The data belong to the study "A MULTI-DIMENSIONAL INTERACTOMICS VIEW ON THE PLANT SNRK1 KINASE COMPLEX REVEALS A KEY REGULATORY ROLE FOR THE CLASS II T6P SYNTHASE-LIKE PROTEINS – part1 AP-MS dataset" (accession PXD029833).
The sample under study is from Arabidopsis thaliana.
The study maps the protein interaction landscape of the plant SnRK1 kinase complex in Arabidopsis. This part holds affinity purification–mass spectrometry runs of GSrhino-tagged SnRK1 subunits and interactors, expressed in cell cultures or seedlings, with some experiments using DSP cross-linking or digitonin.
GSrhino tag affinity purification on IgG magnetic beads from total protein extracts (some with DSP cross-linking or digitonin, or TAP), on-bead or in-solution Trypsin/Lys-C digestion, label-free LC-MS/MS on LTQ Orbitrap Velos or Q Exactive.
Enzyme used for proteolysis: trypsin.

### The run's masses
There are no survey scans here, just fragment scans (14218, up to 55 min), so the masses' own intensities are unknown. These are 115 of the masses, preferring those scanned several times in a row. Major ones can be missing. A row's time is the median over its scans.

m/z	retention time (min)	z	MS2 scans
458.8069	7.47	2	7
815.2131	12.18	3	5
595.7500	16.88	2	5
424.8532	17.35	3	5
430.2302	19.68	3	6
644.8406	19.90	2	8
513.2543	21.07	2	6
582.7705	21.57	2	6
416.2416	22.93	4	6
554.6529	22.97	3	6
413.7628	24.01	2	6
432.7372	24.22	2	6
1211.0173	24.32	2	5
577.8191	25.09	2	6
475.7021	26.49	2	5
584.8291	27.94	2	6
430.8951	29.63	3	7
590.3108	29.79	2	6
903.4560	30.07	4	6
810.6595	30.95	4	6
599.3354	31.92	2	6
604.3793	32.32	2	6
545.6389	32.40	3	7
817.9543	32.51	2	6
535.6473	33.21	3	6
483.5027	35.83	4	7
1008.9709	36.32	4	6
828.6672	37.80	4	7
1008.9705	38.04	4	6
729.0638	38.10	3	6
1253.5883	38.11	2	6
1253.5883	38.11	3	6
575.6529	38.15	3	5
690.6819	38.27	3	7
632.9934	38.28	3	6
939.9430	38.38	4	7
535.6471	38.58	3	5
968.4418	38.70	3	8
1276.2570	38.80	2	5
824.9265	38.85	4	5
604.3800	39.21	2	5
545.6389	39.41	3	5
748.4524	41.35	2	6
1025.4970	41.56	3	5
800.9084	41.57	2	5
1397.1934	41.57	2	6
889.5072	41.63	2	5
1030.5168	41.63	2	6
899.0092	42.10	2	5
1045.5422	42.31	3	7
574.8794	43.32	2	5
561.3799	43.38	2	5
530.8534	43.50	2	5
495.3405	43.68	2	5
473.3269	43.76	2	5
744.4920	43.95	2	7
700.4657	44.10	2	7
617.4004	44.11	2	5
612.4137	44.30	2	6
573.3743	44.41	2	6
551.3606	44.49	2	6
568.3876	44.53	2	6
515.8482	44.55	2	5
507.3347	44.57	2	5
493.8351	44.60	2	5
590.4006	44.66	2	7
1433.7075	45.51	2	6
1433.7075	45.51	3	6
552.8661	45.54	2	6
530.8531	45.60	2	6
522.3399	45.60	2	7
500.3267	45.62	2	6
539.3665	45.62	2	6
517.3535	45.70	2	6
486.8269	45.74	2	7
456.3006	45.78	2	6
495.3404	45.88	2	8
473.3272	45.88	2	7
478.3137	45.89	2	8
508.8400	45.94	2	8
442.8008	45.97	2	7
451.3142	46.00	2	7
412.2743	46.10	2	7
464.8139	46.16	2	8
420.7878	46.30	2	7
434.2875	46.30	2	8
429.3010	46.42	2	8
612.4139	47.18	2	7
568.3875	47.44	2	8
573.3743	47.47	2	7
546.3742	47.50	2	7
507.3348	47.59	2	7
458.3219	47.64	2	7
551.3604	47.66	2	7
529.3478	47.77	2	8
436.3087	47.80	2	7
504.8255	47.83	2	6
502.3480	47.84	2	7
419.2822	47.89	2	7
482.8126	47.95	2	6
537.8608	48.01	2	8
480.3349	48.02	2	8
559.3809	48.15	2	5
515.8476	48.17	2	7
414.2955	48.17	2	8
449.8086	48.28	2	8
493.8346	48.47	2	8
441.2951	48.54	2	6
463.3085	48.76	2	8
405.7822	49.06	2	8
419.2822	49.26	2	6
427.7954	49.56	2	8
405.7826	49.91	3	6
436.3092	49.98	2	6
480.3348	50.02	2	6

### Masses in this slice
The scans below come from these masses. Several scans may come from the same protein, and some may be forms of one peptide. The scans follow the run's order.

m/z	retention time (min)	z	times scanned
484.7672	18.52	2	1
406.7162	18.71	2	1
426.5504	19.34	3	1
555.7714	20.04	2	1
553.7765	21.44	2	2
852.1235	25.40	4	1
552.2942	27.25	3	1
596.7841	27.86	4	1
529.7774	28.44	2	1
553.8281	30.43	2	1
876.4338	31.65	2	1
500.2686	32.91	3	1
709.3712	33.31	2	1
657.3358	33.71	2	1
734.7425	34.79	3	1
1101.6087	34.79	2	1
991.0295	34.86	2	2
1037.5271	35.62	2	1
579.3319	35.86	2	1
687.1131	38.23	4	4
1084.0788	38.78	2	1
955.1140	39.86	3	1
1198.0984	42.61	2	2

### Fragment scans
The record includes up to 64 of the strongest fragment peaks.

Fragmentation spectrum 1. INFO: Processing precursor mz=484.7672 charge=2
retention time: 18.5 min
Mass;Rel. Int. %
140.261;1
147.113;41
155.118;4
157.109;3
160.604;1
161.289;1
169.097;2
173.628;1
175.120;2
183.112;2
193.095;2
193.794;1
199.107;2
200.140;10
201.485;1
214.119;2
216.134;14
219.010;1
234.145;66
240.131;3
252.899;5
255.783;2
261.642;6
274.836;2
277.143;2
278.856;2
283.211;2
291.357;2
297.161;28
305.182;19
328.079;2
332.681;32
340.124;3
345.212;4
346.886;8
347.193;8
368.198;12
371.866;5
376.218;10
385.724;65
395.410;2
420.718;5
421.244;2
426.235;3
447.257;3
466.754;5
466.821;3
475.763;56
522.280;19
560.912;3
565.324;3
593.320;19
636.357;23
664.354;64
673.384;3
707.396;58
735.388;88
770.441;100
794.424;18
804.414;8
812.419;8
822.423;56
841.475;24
Peak assignments: 147.113 = y1, 234.145 = y2, 305.182 = y3, 376.218 = y4, 447.257 = y5, 812.419 = y8, 522.280 = b4, 261.642 = b4++, 593.320 = b5, 297.161 = b5++, 664.354 = b6, 332.681 = b6++, 735.388 = b7, 368.198 = b7++, 822.423 = b8, 216.134 = y2-H2O, 794.424 = y8-H2O, 277.143 = b2-NH3, 804.414 = b8-H2O, 565.324 = a5, 636.357 = a6, 707.396 = a7, 475.763 = precursor-H2O++, 214.119 = internal AAA
Leading candidate: RHVEAAASK (high)

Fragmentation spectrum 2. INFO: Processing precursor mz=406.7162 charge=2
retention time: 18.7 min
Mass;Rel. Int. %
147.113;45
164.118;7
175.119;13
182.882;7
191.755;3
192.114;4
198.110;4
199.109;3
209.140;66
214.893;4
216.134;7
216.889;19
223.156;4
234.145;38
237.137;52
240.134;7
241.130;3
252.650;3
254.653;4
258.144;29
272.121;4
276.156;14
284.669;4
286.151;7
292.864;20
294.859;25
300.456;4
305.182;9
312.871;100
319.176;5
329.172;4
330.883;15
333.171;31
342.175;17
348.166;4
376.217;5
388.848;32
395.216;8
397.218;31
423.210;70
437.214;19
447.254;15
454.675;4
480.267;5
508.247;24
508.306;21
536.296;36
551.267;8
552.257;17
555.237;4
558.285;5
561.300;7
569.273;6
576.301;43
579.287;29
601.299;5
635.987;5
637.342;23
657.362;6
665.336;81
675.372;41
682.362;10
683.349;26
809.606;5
Relative to scan 1, this peptide measures about 156.10 Da lighter. Recurring here: that scan's y1, y2, y3, y4 and y5. Shifted by that mass: scan 1's b5 to 437.214 (b4 here), b6 to 508.247 (b5 here), b7 to 579.287 (b6 here).
Peak assignments: 147.113 = y1, 234.145 = y2, 305.182 = y3, 376.217 = y4, 447.254 = y5, 576.301 = y6, 675.372 = y7, 237.137 = b2, 437.214 = b4, 508.247 = b5, 579.287 = b6, 216.134 = y2-H2O, 558.285 = y6-H2O, 657.362 = y7-H2O, 348.166 = b3-H2O, 209.140 = a2
Leading candidate: HVEAAASK (high)

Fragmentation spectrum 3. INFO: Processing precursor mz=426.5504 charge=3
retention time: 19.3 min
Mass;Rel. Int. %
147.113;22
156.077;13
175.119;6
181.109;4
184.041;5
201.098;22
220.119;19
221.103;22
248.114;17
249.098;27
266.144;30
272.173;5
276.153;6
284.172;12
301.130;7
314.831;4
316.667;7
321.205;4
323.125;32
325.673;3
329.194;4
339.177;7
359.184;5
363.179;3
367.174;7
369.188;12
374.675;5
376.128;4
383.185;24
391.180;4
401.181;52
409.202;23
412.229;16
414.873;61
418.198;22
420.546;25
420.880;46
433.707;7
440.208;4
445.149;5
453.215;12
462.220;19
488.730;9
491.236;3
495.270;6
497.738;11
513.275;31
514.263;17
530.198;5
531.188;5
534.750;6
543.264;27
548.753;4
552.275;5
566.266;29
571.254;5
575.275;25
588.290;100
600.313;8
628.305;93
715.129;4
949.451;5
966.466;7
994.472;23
Peak assignments: 147.113 = y1, 284.172 = y2, 412.229 = y4, 513.275 = y5, 325.673 = y6++, 401.181 = b3, 514.263 = b4, 628.305 = b5, 383.185 = b6++, 433.707 = b7++, 462.220 = b8++, 994.472 = b9, 497.738 = b9++, 566.266 = b10++, 495.270 = y5-H2O, 316.667 = y6-H2O++, 374.675 = b6-NH3++, 453.215 = b8-H2O++, 488.730 = b9-H2O++, 600.313 = a5, 420.546 = precursor-H2O+++, 420.880 = precursor-NH3+++, 367.174 = internal HTGA
Leading candidate: REDLNHTGAHK (high)

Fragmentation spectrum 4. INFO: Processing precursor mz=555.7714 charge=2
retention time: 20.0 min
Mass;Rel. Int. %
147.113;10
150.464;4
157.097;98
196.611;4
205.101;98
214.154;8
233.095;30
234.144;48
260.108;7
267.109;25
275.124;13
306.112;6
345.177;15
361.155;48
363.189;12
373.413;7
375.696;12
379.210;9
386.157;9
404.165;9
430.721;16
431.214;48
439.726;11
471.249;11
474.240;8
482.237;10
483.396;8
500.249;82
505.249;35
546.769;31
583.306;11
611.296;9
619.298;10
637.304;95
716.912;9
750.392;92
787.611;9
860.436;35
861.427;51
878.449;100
Peak assignments: 147.113 = y1, 234.144 = y2, 363.189 = y3, 500.249 = y4, 637.304 = y5, 750.392 = y6, 375.696 = y6++, 878.449 = y7, 439.726 = y7++, 505.249 = y8++, 233.095 = b2, 361.155 = b3, 474.240 = b4, 611.296 = b5, 345.177 = y3-H2O, 482.237 = y4-H2O, 619.298 = y5-H2O, 860.436 = y7-H2O, 861.427 = y7-NH3, 430.721 = y7-H2O++, 431.214 = y7-NH3++, 205.101 = a2, 583.306 = a5, 546.769 = precursor-H2O++, 260.108 = internal MQ, 267.109 = internal HE, 275.124 = internal HH, 379.210 = internal QIH, 386.157 = internal HHE-H2O, 404.165 = internal HHE
Leading candidate: TMQIHHESK (high)

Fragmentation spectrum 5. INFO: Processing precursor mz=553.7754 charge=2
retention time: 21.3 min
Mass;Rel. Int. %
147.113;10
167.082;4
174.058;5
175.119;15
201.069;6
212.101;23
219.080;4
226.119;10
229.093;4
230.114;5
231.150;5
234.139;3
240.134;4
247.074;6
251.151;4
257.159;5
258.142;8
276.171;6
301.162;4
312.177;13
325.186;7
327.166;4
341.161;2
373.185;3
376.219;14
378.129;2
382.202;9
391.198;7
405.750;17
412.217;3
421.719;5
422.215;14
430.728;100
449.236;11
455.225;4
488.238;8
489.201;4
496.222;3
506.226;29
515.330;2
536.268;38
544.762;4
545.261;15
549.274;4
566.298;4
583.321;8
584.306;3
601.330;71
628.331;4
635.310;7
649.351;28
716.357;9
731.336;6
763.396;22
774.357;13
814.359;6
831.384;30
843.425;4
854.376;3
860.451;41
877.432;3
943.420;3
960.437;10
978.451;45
Peak assignments: 147.113 = y1, 376.219 = y3, 601.330 = y5, 716.357 = y6, 831.384 = y7, 978.451 = y8, 276.171 = b2, 391.198 = b3, 506.226 = b4, 731.336 = b6, 960.437 = b8, 257.159 = y2-H2O, 258.142 = y2-NH3, 583.321 = y5-H2O, 584.306 = y5-NH3, 373.185 = b3-H2O, 489.201 = b4-NH3, 943.420 = b8-NH3, 545.261 = precursor-NH3++, 327.166 = internal PQT, 378.129 = internal FDD, 455.225 = internal PQTQ
Leading candidate: KFDDPQTQK (high)

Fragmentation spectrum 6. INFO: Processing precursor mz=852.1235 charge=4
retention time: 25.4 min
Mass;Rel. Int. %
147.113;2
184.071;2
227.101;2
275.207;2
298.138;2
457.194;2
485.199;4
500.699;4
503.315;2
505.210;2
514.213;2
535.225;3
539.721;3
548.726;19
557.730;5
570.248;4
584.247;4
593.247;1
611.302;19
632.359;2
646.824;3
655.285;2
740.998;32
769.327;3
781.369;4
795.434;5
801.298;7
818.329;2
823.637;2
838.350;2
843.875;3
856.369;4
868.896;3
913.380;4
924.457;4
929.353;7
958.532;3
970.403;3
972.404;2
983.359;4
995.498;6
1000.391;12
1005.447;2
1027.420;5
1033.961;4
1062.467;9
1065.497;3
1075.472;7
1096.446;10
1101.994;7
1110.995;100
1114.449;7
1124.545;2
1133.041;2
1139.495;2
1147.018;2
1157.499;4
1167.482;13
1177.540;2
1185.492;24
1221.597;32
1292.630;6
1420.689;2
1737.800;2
Peak assignments: 147.113 = y1, 275.207 = y2, 503.315 = y4, 632.359 = y5, 924.457 = y7, 995.498 = y8, 1124.545 = y9, 1221.597 = y10, 611.302 = y10++, 1292.630 = y11, 646.824 = y11++, 1420.689 = y12, 868.896 = y16++, 1005.447 = y19++, 1033.961 = y20++, 1062.467 = y21++, 1110.995 = y22++, 740.998 = y22+++, 655.285 = b6, 769.327 = b8, 856.369 = b9, 913.380 = b10, 457.194 = b10++, 970.403 = b11, 1027.420 = b12, 514.213 = b12++, 1114.449 = b13, 557.730 = b13++, 1185.492 = b14, 593.247 = b14++, 1101.994 = y22-H2O++, 838.350 = b9-H2O, 505.210 = b12-H2O++, 1096.446 = b13-H2O, 548.726 = b13-H2O++, 1167.482 = b14-H2O, 584.247 = b14-H2O++, 1157.499 = a14, 227.101 = internal PE, 298.138 = internal APE, 485.199 = internal PGGGSE
Leading candidate: IGEHMSGGSGGGSAPGGGSEGGSDQAPEAEYEEVKK (high)

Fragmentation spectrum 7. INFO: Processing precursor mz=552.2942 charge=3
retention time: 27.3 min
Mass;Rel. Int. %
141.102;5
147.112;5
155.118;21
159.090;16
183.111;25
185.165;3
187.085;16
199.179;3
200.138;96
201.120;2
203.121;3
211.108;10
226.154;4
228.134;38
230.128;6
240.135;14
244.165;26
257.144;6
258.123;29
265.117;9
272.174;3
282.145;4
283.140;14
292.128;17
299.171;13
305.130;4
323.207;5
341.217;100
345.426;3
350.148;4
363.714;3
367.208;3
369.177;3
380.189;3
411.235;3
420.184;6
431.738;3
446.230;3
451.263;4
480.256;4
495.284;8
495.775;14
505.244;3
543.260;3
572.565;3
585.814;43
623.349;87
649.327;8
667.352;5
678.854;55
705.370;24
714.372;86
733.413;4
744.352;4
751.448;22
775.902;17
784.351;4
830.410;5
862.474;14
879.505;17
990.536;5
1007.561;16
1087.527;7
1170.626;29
Peak assignments: none
Leading candidate: unidentified

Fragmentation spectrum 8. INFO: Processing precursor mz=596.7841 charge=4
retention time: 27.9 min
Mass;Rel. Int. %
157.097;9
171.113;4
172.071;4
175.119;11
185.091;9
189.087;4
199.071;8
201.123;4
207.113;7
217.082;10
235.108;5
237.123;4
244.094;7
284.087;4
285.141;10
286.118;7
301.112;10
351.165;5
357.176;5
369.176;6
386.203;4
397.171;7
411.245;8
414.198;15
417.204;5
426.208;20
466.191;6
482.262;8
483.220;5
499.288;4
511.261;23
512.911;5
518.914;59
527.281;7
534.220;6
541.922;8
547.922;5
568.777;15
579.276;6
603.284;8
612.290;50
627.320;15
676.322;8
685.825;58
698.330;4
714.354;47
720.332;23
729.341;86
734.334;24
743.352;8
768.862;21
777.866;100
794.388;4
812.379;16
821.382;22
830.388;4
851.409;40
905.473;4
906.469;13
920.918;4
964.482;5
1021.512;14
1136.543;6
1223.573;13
Peak assignments: 175.119 = y1, 411.245 = y3, 627.320 = y5, 714.354 = y6, 851.409 = y7, 426.208 = y7++, 1021.512 = y9, 511.261 = y9++, 1136.543 = y10, 568.777 = y10++, 1223.573 = y11, 612.290 = y11++, 685.825 = y12++, 729.341 = y13++, 777.866 = y14++, 518.914 = y14+++, 821.382 = y15++, 547.922 = y15+++, 171.113 = b2, 414.198 = b4, 527.281 = b5, 743.352 = b7, 830.388 = b8, 417.204 = y7-H2O++, 603.284 = y11-H2O++, 720.332 = y13-H2O++, 768.862 = y14-H2O++, 397.171 = b4-NH3, 812.379 = b8-H2O, 386.203 = a4, 499.288 = a5, 157.097 = internal SP-CO, 172.071 = internal GN, 185.091 = internal SP, 189.087 = internal SE-CO, 199.071 = internal SE-H2O, 201.123 = internal LS, 207.113 = internal SF-CO, 217.082 = internal SE, 235.108 = internal SF, 244.094 = internal NE, 301.112 = internal GNE, 357.176 = internal NEL, 534.220 = internal PSFSD
Leading candidate: LGNELSESPSFSDGLHSSEHVR (high)

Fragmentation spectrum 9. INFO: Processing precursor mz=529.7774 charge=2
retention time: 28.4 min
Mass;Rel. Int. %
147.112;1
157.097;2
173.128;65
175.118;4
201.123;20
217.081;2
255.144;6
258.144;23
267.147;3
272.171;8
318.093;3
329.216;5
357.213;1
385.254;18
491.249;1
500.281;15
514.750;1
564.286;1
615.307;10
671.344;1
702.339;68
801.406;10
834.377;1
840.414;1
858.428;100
Peak assignments: 175.118 = y1, 272.171 = y2, 385.254 = y3, 500.281 = y4, 615.307 = y5, 702.339 = y6, 801.406 = y7, 858.428 = y8, 201.123 = b2, 258.144 = b3, 357.213 = b4, 255.144 = y2-NH3, 840.414 = y8-H2O, 173.128 = a2, 329.216 = a4, 157.097 = internal GV, 318.093 = internal SDD
Leading candidate: SLGVSDDLPR (high)

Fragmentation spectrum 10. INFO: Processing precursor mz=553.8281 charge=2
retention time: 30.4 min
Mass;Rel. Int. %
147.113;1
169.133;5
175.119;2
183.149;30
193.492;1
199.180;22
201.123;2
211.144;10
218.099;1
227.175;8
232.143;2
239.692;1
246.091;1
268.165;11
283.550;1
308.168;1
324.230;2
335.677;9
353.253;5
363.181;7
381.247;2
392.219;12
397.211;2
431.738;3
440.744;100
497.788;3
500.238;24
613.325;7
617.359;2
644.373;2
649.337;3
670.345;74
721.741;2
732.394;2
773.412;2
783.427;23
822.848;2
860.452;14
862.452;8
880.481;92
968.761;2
Peak assignments: 175.119 = y1, 232.143 = y2, 363.181 = y3, 500.238 = y4, 613.325 = y5, 670.345 = y6, 335.677 = y6++, 783.427 = y7, 392.219 = y7++, 880.481 = y8, 440.744 = y8++, 227.175 = b2, 324.230 = b3, 199.180 = a2, 183.149 = internal LP-CO, 211.144 = internal LP, 268.165 = internal PIG, 381.247 = internal LPIG
Leading candidate: ILPIGIHMGR (high)

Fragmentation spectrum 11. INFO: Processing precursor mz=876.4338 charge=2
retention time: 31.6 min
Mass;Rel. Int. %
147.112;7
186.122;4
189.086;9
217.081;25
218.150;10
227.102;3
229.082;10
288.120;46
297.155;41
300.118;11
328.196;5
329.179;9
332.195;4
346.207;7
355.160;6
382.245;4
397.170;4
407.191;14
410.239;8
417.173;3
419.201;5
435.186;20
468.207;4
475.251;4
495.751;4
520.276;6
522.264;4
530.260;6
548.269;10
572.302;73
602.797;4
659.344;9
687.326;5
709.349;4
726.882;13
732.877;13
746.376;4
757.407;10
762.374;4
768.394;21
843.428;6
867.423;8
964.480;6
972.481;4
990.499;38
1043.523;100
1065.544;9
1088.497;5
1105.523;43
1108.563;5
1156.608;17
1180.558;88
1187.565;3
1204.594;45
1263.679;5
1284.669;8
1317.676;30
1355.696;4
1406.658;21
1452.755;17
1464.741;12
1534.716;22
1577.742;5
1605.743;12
Peak assignments: 1043.523 = y9, 522.264 = y9++, 1156.608 = y10, 1284.669 = y11, 1355.696 = y12, 1452.755 = y13, 726.882 = y13++, 229.082 = b2, 300.118 = b3, 397.170 = b4, 468.207 = b5, 709.349 = b7, 1577.742 = b15, 1180.558 = b12-H2O, 867.423 = precursor-H2O++, 297.155 = internal PAQ, 410.239 = internal PAQI
Leading candidate: [Acetyl]-GEAPAQIPTSFGHELR (fairly high)

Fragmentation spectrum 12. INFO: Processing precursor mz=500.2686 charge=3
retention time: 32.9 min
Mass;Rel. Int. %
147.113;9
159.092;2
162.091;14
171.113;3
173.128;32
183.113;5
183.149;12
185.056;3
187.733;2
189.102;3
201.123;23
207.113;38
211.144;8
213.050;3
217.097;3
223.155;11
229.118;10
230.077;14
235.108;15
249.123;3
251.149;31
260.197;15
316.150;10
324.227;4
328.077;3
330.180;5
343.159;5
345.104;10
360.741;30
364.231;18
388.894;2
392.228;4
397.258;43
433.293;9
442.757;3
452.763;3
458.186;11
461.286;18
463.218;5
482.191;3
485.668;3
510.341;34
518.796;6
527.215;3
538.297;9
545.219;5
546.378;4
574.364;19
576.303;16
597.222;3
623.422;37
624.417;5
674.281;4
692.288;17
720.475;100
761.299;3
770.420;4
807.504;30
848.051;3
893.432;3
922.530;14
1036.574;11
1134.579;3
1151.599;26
Peak assignments: 147.113 = y1, 260.197 = y2, 397.258 = y3, 510.341 = y4, 623.422 = y5, 720.475 = y6, 360.741 = y6++, 807.504 = y7, 922.530 = y8, 1036.574 = y9, 518.796 = y9++, 1151.599 = y10, 576.303 = y10++, 235.108 = b2, 463.218 = b4, 692.288 = b6, 452.763 = y8-H2O++, 1134.579 = y10-NH3, 217.097 = b2-H2O, 330.180 = b3-H2O, 674.281 = b6-H2O, 761.299 = b7-H2O, 207.113 = a2, 173.128 = internal SL-CO, 183.113 = internal SL-H2O, 183.149 = internal PL-CO, 201.123 = internal SL, 211.144 = internal PL, 223.155 = internal LH-CO, 229.118 = internal LD, 230.077 = internal DN, 251.149 = internal LH, 316.150 = internal SLD, 324.227 = internal PLL, 343.159 = internal LDN, 345.104 = internal DND, 364.231 = internal LLH, 458.186 = internal LDND, 461.286 = internal PLLH
Leading candidate: FSLDNDSPLLHLK (high)

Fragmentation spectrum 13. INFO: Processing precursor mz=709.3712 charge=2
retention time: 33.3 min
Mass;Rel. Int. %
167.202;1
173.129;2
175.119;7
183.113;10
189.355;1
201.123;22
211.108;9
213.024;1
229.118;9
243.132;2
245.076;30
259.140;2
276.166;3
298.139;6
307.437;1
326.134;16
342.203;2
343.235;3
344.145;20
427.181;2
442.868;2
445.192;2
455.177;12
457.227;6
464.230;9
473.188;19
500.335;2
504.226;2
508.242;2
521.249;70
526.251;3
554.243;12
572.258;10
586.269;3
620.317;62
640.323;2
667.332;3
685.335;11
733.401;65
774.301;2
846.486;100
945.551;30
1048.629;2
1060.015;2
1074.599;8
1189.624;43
Peak assignments: 175.119 = y1, 276.166 = y2, 464.230 = y4, 521.249 = y5, 620.317 = y6, 733.401 = y7, 846.486 = y8, 945.551 = y9, 1074.599 = y10, 1189.624 = y11, 229.118 = b2, 344.145 = b3, 473.188 = b4, 572.258 = b5, 685.335 = b6, 259.140 = y2-NH3, 504.226 = y5-NH3, 211.108 = b2-H2O, 326.134 = b3-H2O, 455.177 = b4-H2O, 554.243 = b5-H2O, 667.332 = b6-H2O, 201.123 = a2, 445.192 = a4, 245.076 = internal DE, 342.203 = internal EVL, 457.227 = internal DEVL
Leading candidate: EVDEVLLVGGMTR (high)

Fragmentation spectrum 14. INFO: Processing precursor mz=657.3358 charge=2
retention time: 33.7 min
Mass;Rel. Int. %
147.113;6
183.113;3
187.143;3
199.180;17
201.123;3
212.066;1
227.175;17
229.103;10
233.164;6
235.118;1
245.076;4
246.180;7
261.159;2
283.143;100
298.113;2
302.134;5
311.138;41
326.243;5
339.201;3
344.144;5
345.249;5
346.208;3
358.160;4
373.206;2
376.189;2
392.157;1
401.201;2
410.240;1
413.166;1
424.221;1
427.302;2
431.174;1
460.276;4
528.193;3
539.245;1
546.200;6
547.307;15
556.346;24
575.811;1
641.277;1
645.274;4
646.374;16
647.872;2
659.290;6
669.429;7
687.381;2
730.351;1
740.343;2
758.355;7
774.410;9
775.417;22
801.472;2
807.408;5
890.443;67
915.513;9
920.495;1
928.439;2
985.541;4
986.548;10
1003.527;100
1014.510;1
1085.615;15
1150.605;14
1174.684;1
Peak assignments: 147.113 = y1, 246.180 = y2, 345.249 = y3, 460.276 = y4, 547.307 = y5, 646.374 = y6, 775.417 = y7, 890.443 = y8, 1003.527 = y9, 1150.605 = y10, 311.138 = b2, 424.221 = b3, 539.245 = b4, 283.143 = a2, 233.164 = internal FL-CO, 245.076 = internal DE, 261.159 = internal FL, 302.134 = internal VSD, 344.144 = internal DEV, 358.160 = internal LDE, 401.201 = internal VSDV, 431.174 = internal DEVS
Leading candidate: YFLDEVSDVVK (high)
Probable second peptide in the scan: IIVANMLPLQAK/2 at m/z 655.90, with 227.175 = b2, 326.243 = b3, 346.208 = y3, 556.346 = y5, 669.429 = y6, 985.541 = y9

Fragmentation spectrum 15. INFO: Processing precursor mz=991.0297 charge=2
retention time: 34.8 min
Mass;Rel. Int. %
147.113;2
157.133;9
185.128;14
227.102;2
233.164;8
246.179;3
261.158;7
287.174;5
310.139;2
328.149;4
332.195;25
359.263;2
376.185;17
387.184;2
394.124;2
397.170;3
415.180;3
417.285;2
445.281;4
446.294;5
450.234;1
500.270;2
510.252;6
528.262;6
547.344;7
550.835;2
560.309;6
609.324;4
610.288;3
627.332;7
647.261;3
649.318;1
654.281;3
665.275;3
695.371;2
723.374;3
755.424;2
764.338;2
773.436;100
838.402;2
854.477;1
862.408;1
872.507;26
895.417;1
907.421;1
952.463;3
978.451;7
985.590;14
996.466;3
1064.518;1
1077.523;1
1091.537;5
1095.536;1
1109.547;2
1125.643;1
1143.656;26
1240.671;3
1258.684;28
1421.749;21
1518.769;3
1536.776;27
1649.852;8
Peak assignments: 147.113 = y1, 246.179 = y2, 359.263 = y3, 446.294 = y4, 547.344 = y5, 773.436 = y7, 872.507 = y8, 985.590 = y9, 1143.656 = y11, 1258.684 = y12, 1421.749 = y13, 1536.776 = y14, 1649.852 = y15, 185.128 = b2, 332.195 = b3, 445.281 = b4, 560.309 = b5, 723.374 = b6, 838.402 = b7, 895.417 = b8, 996.466 = b9, 1109.547 = b10, 755.424 = y7-H2O, 1125.643 = y11-H2O, 1240.671 = y12-H2O, 1518.769 = y14-H2O, 978.451 = b9-H2O, 1091.537 = b10-H2O, 157.133 = a2, 417.285 = a4, 695.371 = a6, 227.102 = internal PE, 233.164 = internal IF-CO, 261.158 = internal IF, 310.139 = internal PET-H2O, 328.149 = internal PET, 376.185 = internal FLD, 387.184 = internal DGTL, 394.124 = internal DYD, 415.180 = internal PETS, 528.262 = internal PETSI, 627.332 = internal PETSIV
Leading candidate: AIFLDYDGTLVPETSIVK (high)

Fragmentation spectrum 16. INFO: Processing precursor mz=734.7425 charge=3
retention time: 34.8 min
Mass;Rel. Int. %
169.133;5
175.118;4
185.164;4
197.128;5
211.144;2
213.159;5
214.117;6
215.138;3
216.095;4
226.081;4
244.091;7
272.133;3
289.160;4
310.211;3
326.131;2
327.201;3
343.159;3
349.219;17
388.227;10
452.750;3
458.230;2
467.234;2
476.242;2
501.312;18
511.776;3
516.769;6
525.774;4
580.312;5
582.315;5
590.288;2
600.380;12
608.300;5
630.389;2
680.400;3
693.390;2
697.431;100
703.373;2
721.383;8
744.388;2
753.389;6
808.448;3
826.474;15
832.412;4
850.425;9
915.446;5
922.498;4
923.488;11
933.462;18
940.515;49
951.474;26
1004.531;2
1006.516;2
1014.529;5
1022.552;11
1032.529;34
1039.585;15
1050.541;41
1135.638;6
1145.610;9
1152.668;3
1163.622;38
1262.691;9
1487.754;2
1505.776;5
Peak assignments: 175.118 = y1, 289.160 = y2, 388.227 = y3, 501.312 = y4, 600.380 = y5, 697.431 = y6, 349.219 = y6++, 826.474 = y7, 940.515 = y8, 1039.585 = y9, 1152.668 = y10, 608.300 = b5, 721.383 = b6, 850.425 = b7, 951.474 = b8, 476.242 = b8++, 1050.541 = b9, 525.774 = b9++, 1163.622 = b10, 582.315 = b10++, 1262.691 = b11, 1505.776 = b13, 753.389 = b13++, 272.133 = y2-NH3, 680.400 = y6-NH3, 922.498 = y8-H2O, 923.488 = y8-NH3, 1022.552 = y9-NH3, 1135.638 = y10-NH3, 590.288 = b5-H2O, 703.373 = b6-H2O, 832.412 = b7-H2O, 933.462 = b8-H2O, 467.234 = b8-H2O++, 1032.529 = b9-H2O, 516.769 = b9-H2O++, 1145.610 = b10-H2O, 1487.754 = b13-H2O, 744.388 = b13-H2O++, 215.138 = a2, 693.390 = a6, 169.133 = internal PV-CO, 185.164 = internal VL-CO, 197.128 = internal PV, 213.159 = internal VL, 214.117 = internal VN, 216.095 = internal NE-CO, 226.081 = internal NE-H2O, 244.091 = internal NE, 310.211 = internal PVI, 327.201 = internal LVN, 343.159 = internal VNE
Leading candidate: ELLDHLETVLVNEPVIVNR (high)

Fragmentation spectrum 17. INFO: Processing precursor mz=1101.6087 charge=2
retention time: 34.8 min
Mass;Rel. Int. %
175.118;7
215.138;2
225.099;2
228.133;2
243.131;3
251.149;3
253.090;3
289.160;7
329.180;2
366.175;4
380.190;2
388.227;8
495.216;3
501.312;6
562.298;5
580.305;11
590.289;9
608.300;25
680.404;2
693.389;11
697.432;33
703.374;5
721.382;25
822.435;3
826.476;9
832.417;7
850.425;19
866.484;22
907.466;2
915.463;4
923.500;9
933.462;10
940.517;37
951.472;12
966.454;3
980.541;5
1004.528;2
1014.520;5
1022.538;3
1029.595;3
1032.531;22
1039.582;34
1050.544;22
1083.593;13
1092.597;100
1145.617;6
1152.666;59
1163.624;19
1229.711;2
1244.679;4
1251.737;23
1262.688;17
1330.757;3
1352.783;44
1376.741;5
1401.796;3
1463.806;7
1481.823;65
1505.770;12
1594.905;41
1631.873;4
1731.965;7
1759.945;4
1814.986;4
The same neutral mass as scan 16, in a different charge state and at about the same time. The peaks in common include that scan's y2, y3, y4, y6, y7, y8, y9 and y10.
Peak assignments: 175.118 = y1, 289.160 = y2, 388.227 = y3, 501.312 = y4, 697.432 = y6, 826.476 = y7, 940.517 = y8, 1039.582 = y9, 1152.666 = y10, 1251.737 = y11, 1352.783 = y12, 1481.823 = y13, 1594.905 = y14, 1731.965 = y15, 866.484 = y15++, 980.541 = y17++, 243.131 = b2, 608.300 = b5, 721.382 = b6, 850.425 = b7, 951.472 = b8, 1050.544 = b9, 1163.624 = b10, 1262.688 = b11, 1376.741 = b12, 1505.770 = b13, 1814.986 = b16, 680.404 = y6-NH3, 1463.806 = y13-H2O, 590.289 = b5-H2O, 703.374 = b6-H2O, 832.417 = b7-H2O, 933.462 = b8-H2O, 1032.531 = b9-H2O, 1145.617 = b10-H2O, 1244.679 = b11-H2O, 215.138 = a2, 580.305 = a5, 693.389 = a6, 822.435 = a7, 1022.538 = a9, 1092.597 = precursor-H2O++, 225.099 = internal DH-CO, 251.149 = internal HL, 253.090 = internal DH, 366.175 = internal LDH, 380.190 = internal HLE, 495.216 = internal DHLE
Leading candidate: ELLDHLETVLVNEPVIVNR (high)

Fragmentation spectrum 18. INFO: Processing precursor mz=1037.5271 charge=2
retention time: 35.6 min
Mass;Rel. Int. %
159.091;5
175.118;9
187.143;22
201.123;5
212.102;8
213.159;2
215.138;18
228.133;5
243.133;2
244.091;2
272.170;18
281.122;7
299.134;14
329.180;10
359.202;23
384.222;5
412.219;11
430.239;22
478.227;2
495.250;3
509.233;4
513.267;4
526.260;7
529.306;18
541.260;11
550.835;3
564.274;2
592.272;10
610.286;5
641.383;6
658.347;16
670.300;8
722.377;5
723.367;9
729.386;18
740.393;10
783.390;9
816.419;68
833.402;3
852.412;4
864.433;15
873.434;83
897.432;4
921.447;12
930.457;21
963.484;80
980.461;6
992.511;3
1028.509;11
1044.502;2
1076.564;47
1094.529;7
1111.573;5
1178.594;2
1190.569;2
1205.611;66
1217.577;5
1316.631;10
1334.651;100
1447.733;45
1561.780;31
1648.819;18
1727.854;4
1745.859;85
Peak assignments: 175.118 = y1, 272.170 = y2, 359.202 = y3, 430.239 = y4, 529.306 = y5, 658.347 = y6, 729.386 = y7, 816.419 = y8, 963.484 = y9, 1076.564 = y10, 1205.611 = y11, 1334.651 = y12, 1447.733 = y13, 1561.780 = y14, 1648.819 = y15, 1745.859 = y16, 873.434 = y16++, 930.457 = y17++, 215.138 = b2, 329.180 = b3, 513.267 = b5, 740.393 = b7, 1316.631 = y12-H2O, 1727.854 = y16-H2O, 864.433 = y16-H2O++, 921.447 = y17-H2O++, 495.250 = b5-H2O, 610.286 = b6-NH3, 722.377 = b7-H2O, 723.367 = b7-NH3, 852.412 = b8-NH3, 980.461 = b9-H2O, 1094.529 = b10-NH3, 187.143 = a2, 1028.509 = precursor-H2O++, 212.102 = internal NP, 228.133 = internal LN, 243.133 = internal LE, 281.122 = internal NPS-H2O, 299.134 = internal NPS, 412.219 = internal LNPS, 541.260 = internal PSNLE, 670.300 = internal PSNLEE
Leading candidate: TLNPSNLEELFSAEVASPR (high)

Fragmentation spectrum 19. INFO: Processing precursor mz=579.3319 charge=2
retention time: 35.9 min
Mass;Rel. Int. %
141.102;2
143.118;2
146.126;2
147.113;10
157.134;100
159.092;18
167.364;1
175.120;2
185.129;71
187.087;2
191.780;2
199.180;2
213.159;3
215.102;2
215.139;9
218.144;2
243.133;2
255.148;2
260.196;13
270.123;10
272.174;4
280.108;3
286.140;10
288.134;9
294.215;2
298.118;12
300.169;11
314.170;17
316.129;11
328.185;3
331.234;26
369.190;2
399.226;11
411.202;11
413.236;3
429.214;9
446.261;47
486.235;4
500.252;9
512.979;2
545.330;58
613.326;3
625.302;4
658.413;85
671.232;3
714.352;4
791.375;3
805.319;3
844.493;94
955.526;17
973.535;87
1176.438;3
Peak assignments: 147.113 = y1, 260.196 = y2, 331.234 = y3, 446.261 = y4, 545.330 = y5, 658.413 = y6, 844.493 = y7, 973.535 = y8, 185.129 = b2, 314.170 = b3, 500.252 = b4, 955.526 = y8-H2O, 157.134 = a2, 213.159 = internal LV, 215.102 = internal VD, 215.139 = internal LE-CO, 243.133 = internal LE, 272.174 = internal WL-CO, 286.140 = internal VDA, 288.134 = internal EW-CO, 298.118 = internal EW-H2O, 300.169 = internal WL, 316.129 = internal EW, 328.185 = internal LVD, 399.226 = internal LVDA, 411.202 = internal LEW-H2O, 429.214 = internal LEW, 159.092 = imm(W)
Leading candidate: ALEWLVDALK (high)

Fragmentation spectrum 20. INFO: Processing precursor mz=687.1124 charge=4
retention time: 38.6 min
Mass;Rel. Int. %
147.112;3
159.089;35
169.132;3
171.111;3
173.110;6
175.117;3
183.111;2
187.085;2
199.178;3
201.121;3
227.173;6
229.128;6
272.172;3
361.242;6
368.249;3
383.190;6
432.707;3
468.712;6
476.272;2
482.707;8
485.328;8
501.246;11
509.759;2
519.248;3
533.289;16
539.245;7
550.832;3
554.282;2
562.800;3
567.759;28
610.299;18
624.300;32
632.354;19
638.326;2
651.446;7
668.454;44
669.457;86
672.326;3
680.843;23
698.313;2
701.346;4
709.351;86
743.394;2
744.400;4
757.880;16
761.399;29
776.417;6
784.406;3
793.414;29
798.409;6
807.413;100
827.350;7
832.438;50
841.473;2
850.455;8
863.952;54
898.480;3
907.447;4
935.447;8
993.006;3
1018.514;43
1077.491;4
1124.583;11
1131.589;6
Peak assignments: none
Leading candidate: not identified

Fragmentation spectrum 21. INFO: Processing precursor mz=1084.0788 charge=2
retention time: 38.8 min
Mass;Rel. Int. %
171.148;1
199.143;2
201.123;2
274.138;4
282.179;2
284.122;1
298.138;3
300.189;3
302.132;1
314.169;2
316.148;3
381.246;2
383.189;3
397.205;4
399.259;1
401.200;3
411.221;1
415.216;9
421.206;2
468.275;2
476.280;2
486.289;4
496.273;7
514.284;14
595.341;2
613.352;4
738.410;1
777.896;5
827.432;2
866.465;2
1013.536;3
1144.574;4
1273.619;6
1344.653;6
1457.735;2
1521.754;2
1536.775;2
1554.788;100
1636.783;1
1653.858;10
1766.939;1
Peak assignments: 476.280 = y4, 738.410 = y6, 866.465 = y7, 1013.536 = y8, 1144.574 = y9, 1273.619 = y10, 1344.653 = y11, 1457.735 = y12, 1554.788 = y13, 777.896 = y13++, 1653.858 = y14, 827.432 = y14++, 1766.939 = y15, 199.143 = b2, 314.169 = b3, 401.200 = b4, 514.284 = b5, 613.352 = b6, 1536.775 = y13-H2O, 383.189 = b4-H2O, 496.273 = b5-H2O, 595.341 = b6-H2O, 171.148 = a2, 486.289 = a5, 201.123 = internal SL, 282.179 = internal PLA, 284.122 = internal VDS-H2O, 298.138 = internal DSL-H2O, 300.189 = internal SLV, 302.132 = internal VDS, 316.148 = internal DSL, 381.246 = internal VPLA, 411.221 = internal PLAE, 415.216 = internal VDSL
Leading candidate: VVDSLVPLAEMFQYVSTLR (high)

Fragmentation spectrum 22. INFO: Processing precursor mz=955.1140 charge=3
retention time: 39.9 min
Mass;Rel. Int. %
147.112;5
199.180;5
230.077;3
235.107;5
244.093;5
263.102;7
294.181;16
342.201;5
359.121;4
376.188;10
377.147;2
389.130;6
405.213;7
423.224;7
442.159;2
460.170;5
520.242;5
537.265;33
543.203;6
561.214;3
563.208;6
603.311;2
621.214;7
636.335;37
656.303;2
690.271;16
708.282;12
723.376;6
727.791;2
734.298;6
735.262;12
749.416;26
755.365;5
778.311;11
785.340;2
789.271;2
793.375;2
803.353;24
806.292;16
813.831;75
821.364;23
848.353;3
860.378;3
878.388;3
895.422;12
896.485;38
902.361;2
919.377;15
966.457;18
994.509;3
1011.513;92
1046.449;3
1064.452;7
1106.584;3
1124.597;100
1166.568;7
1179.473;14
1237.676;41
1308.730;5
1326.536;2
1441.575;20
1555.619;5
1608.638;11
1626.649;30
Peak assignments: 147.112 = y1, 294.181 = y2, 423.224 = y3, 537.265 = y4, 636.335 = y5, 749.416 = y6, 896.485 = y7, 1011.513 = y8, 1124.597 = y9, 1237.676 = y10, 1308.730 = y11, 460.170 = b5, 561.214 = b6, 708.282 = b7, 821.364 = b8, 878.388 = b9, 1064.452 = b11, 1179.473 = b12, 1326.536 = b13, 1441.575 = b14, 1555.619 = b15, 1626.649 = b16, 405.213 = y3-H2O, 520.242 = y4-NH3, 1106.584 = y9-H2O, 442.159 = b5-H2O, 543.203 = b6-H2O, 690.271 = b7-H2O, 803.353 = b8-H2O, 860.378 = b9-H2O, 1046.449 = b11-H2O, 1608.638 = b16-H2O, 793.375 = a8, 230.077 = internal DN, 235.107 = internal DF-CO, 244.093 = internal NE, 263.102 = internal DF, 342.201 = internal LLD, 359.121 = internal GGED, 376.188 = internal LDF, 377.147 = internal FDN, 389.130 = internal TN[Deamidated]GD
Leading candidate: ATN[Deamidated]GDTFLGGEDFDNALLDFLVNEFK (fairly high)

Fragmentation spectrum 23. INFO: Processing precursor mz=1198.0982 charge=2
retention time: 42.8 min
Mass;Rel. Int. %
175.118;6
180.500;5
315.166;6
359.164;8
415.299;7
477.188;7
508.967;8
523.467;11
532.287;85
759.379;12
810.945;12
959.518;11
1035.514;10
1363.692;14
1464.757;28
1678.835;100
Peak assignments: 175.118 = y1, 532.287 = y4, 959.518 = y8, 1363.692 = y11, 1464.757 = y12, 1678.835 = y14
Leading candidate: FDGALNVDVTEFQTNLVPYPR (fairly high)

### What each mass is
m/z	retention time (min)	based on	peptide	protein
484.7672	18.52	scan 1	RHVEAAASK	SKP1A
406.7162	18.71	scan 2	HVEAAASK	SKP1A
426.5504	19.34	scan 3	REDLNHTGAHK	TSB1 (or a close relative)
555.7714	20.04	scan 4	TMQIHHESK	MBS2 (or a close relative)
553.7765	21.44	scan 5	KFDDPQTQK	HSP70-10
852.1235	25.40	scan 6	IGEHMSGGSGGGSAPGGGSEGGSDQAPEAEYEEVKK	HSP70-10
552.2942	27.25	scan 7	unlabelled	-
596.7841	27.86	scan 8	LGNELSESPSFSDGLHSSEHVR	Uncharacterized protein (A0A178V8C7)
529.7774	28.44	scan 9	SLGVSDDLPR	TPS10
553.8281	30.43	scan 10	ILPIGIHMGR	TPS10
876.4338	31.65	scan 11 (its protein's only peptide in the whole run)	[Acetyl]-GEAPAQIPTSFGHELR	At5g08565 (rests on one peptide)
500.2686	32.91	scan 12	FSLDNDSPLLHLK	TPS10
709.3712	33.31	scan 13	EVDEVLLVGGMTR	HSP70-10 (or a close relative)
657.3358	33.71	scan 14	YFLDEVSDVVK	TPS10
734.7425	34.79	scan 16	ELLDHLETVLVNEPVIVNR	TPS10
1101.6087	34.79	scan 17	ELLDHLETVLVNEPVIVNR	TPS10
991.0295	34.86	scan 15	AIFLDYDGTLVPETSIVK	TPS10
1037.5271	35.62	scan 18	TLNPSNLEELFSAEVASPR	At5g12850
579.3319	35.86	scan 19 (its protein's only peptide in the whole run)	ALEWLVDALK	MIND1 (rests on one peptide)
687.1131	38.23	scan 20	unlabelled	-
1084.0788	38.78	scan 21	VVDSLVPLAEMFQYVSTLR	CPEFG
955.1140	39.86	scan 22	ATN[Deamidated]GDTFLGGEDFDNALLDFLVNEFK	HSP70-10
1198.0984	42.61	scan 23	FDGALNVDVTEFQTNLVPYPR	TUBA2 (or a close relative)

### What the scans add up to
- Scans 1 and 2: 2 peptides of SKP1-like protein 1A (SKP1A, Q39255). These scans cover residues 61-69 of its 160 residues.
- Scans 5, 6, 13 and 22: 4 peptides of Heat shock 70 kDa protein 10, mitochondrial (HSP70-10, Q9LDZ0). These scans cover residues 131-139, 269-294, 382-394 and 647-682 of its 682 residues. 1 of the peptides could also come from a close relative.
- Scans 9, 10, 12, 14, 15, 16 and 17: 6 peptides of Probable alpha,alpha-trehalose-phosphate synthase [UDP-forming] 10 (TPS10, O80738). These scans cover residues 83-95, 301-310, 463-472, 593-610, 726-744 and 824-834 of its 861 residues.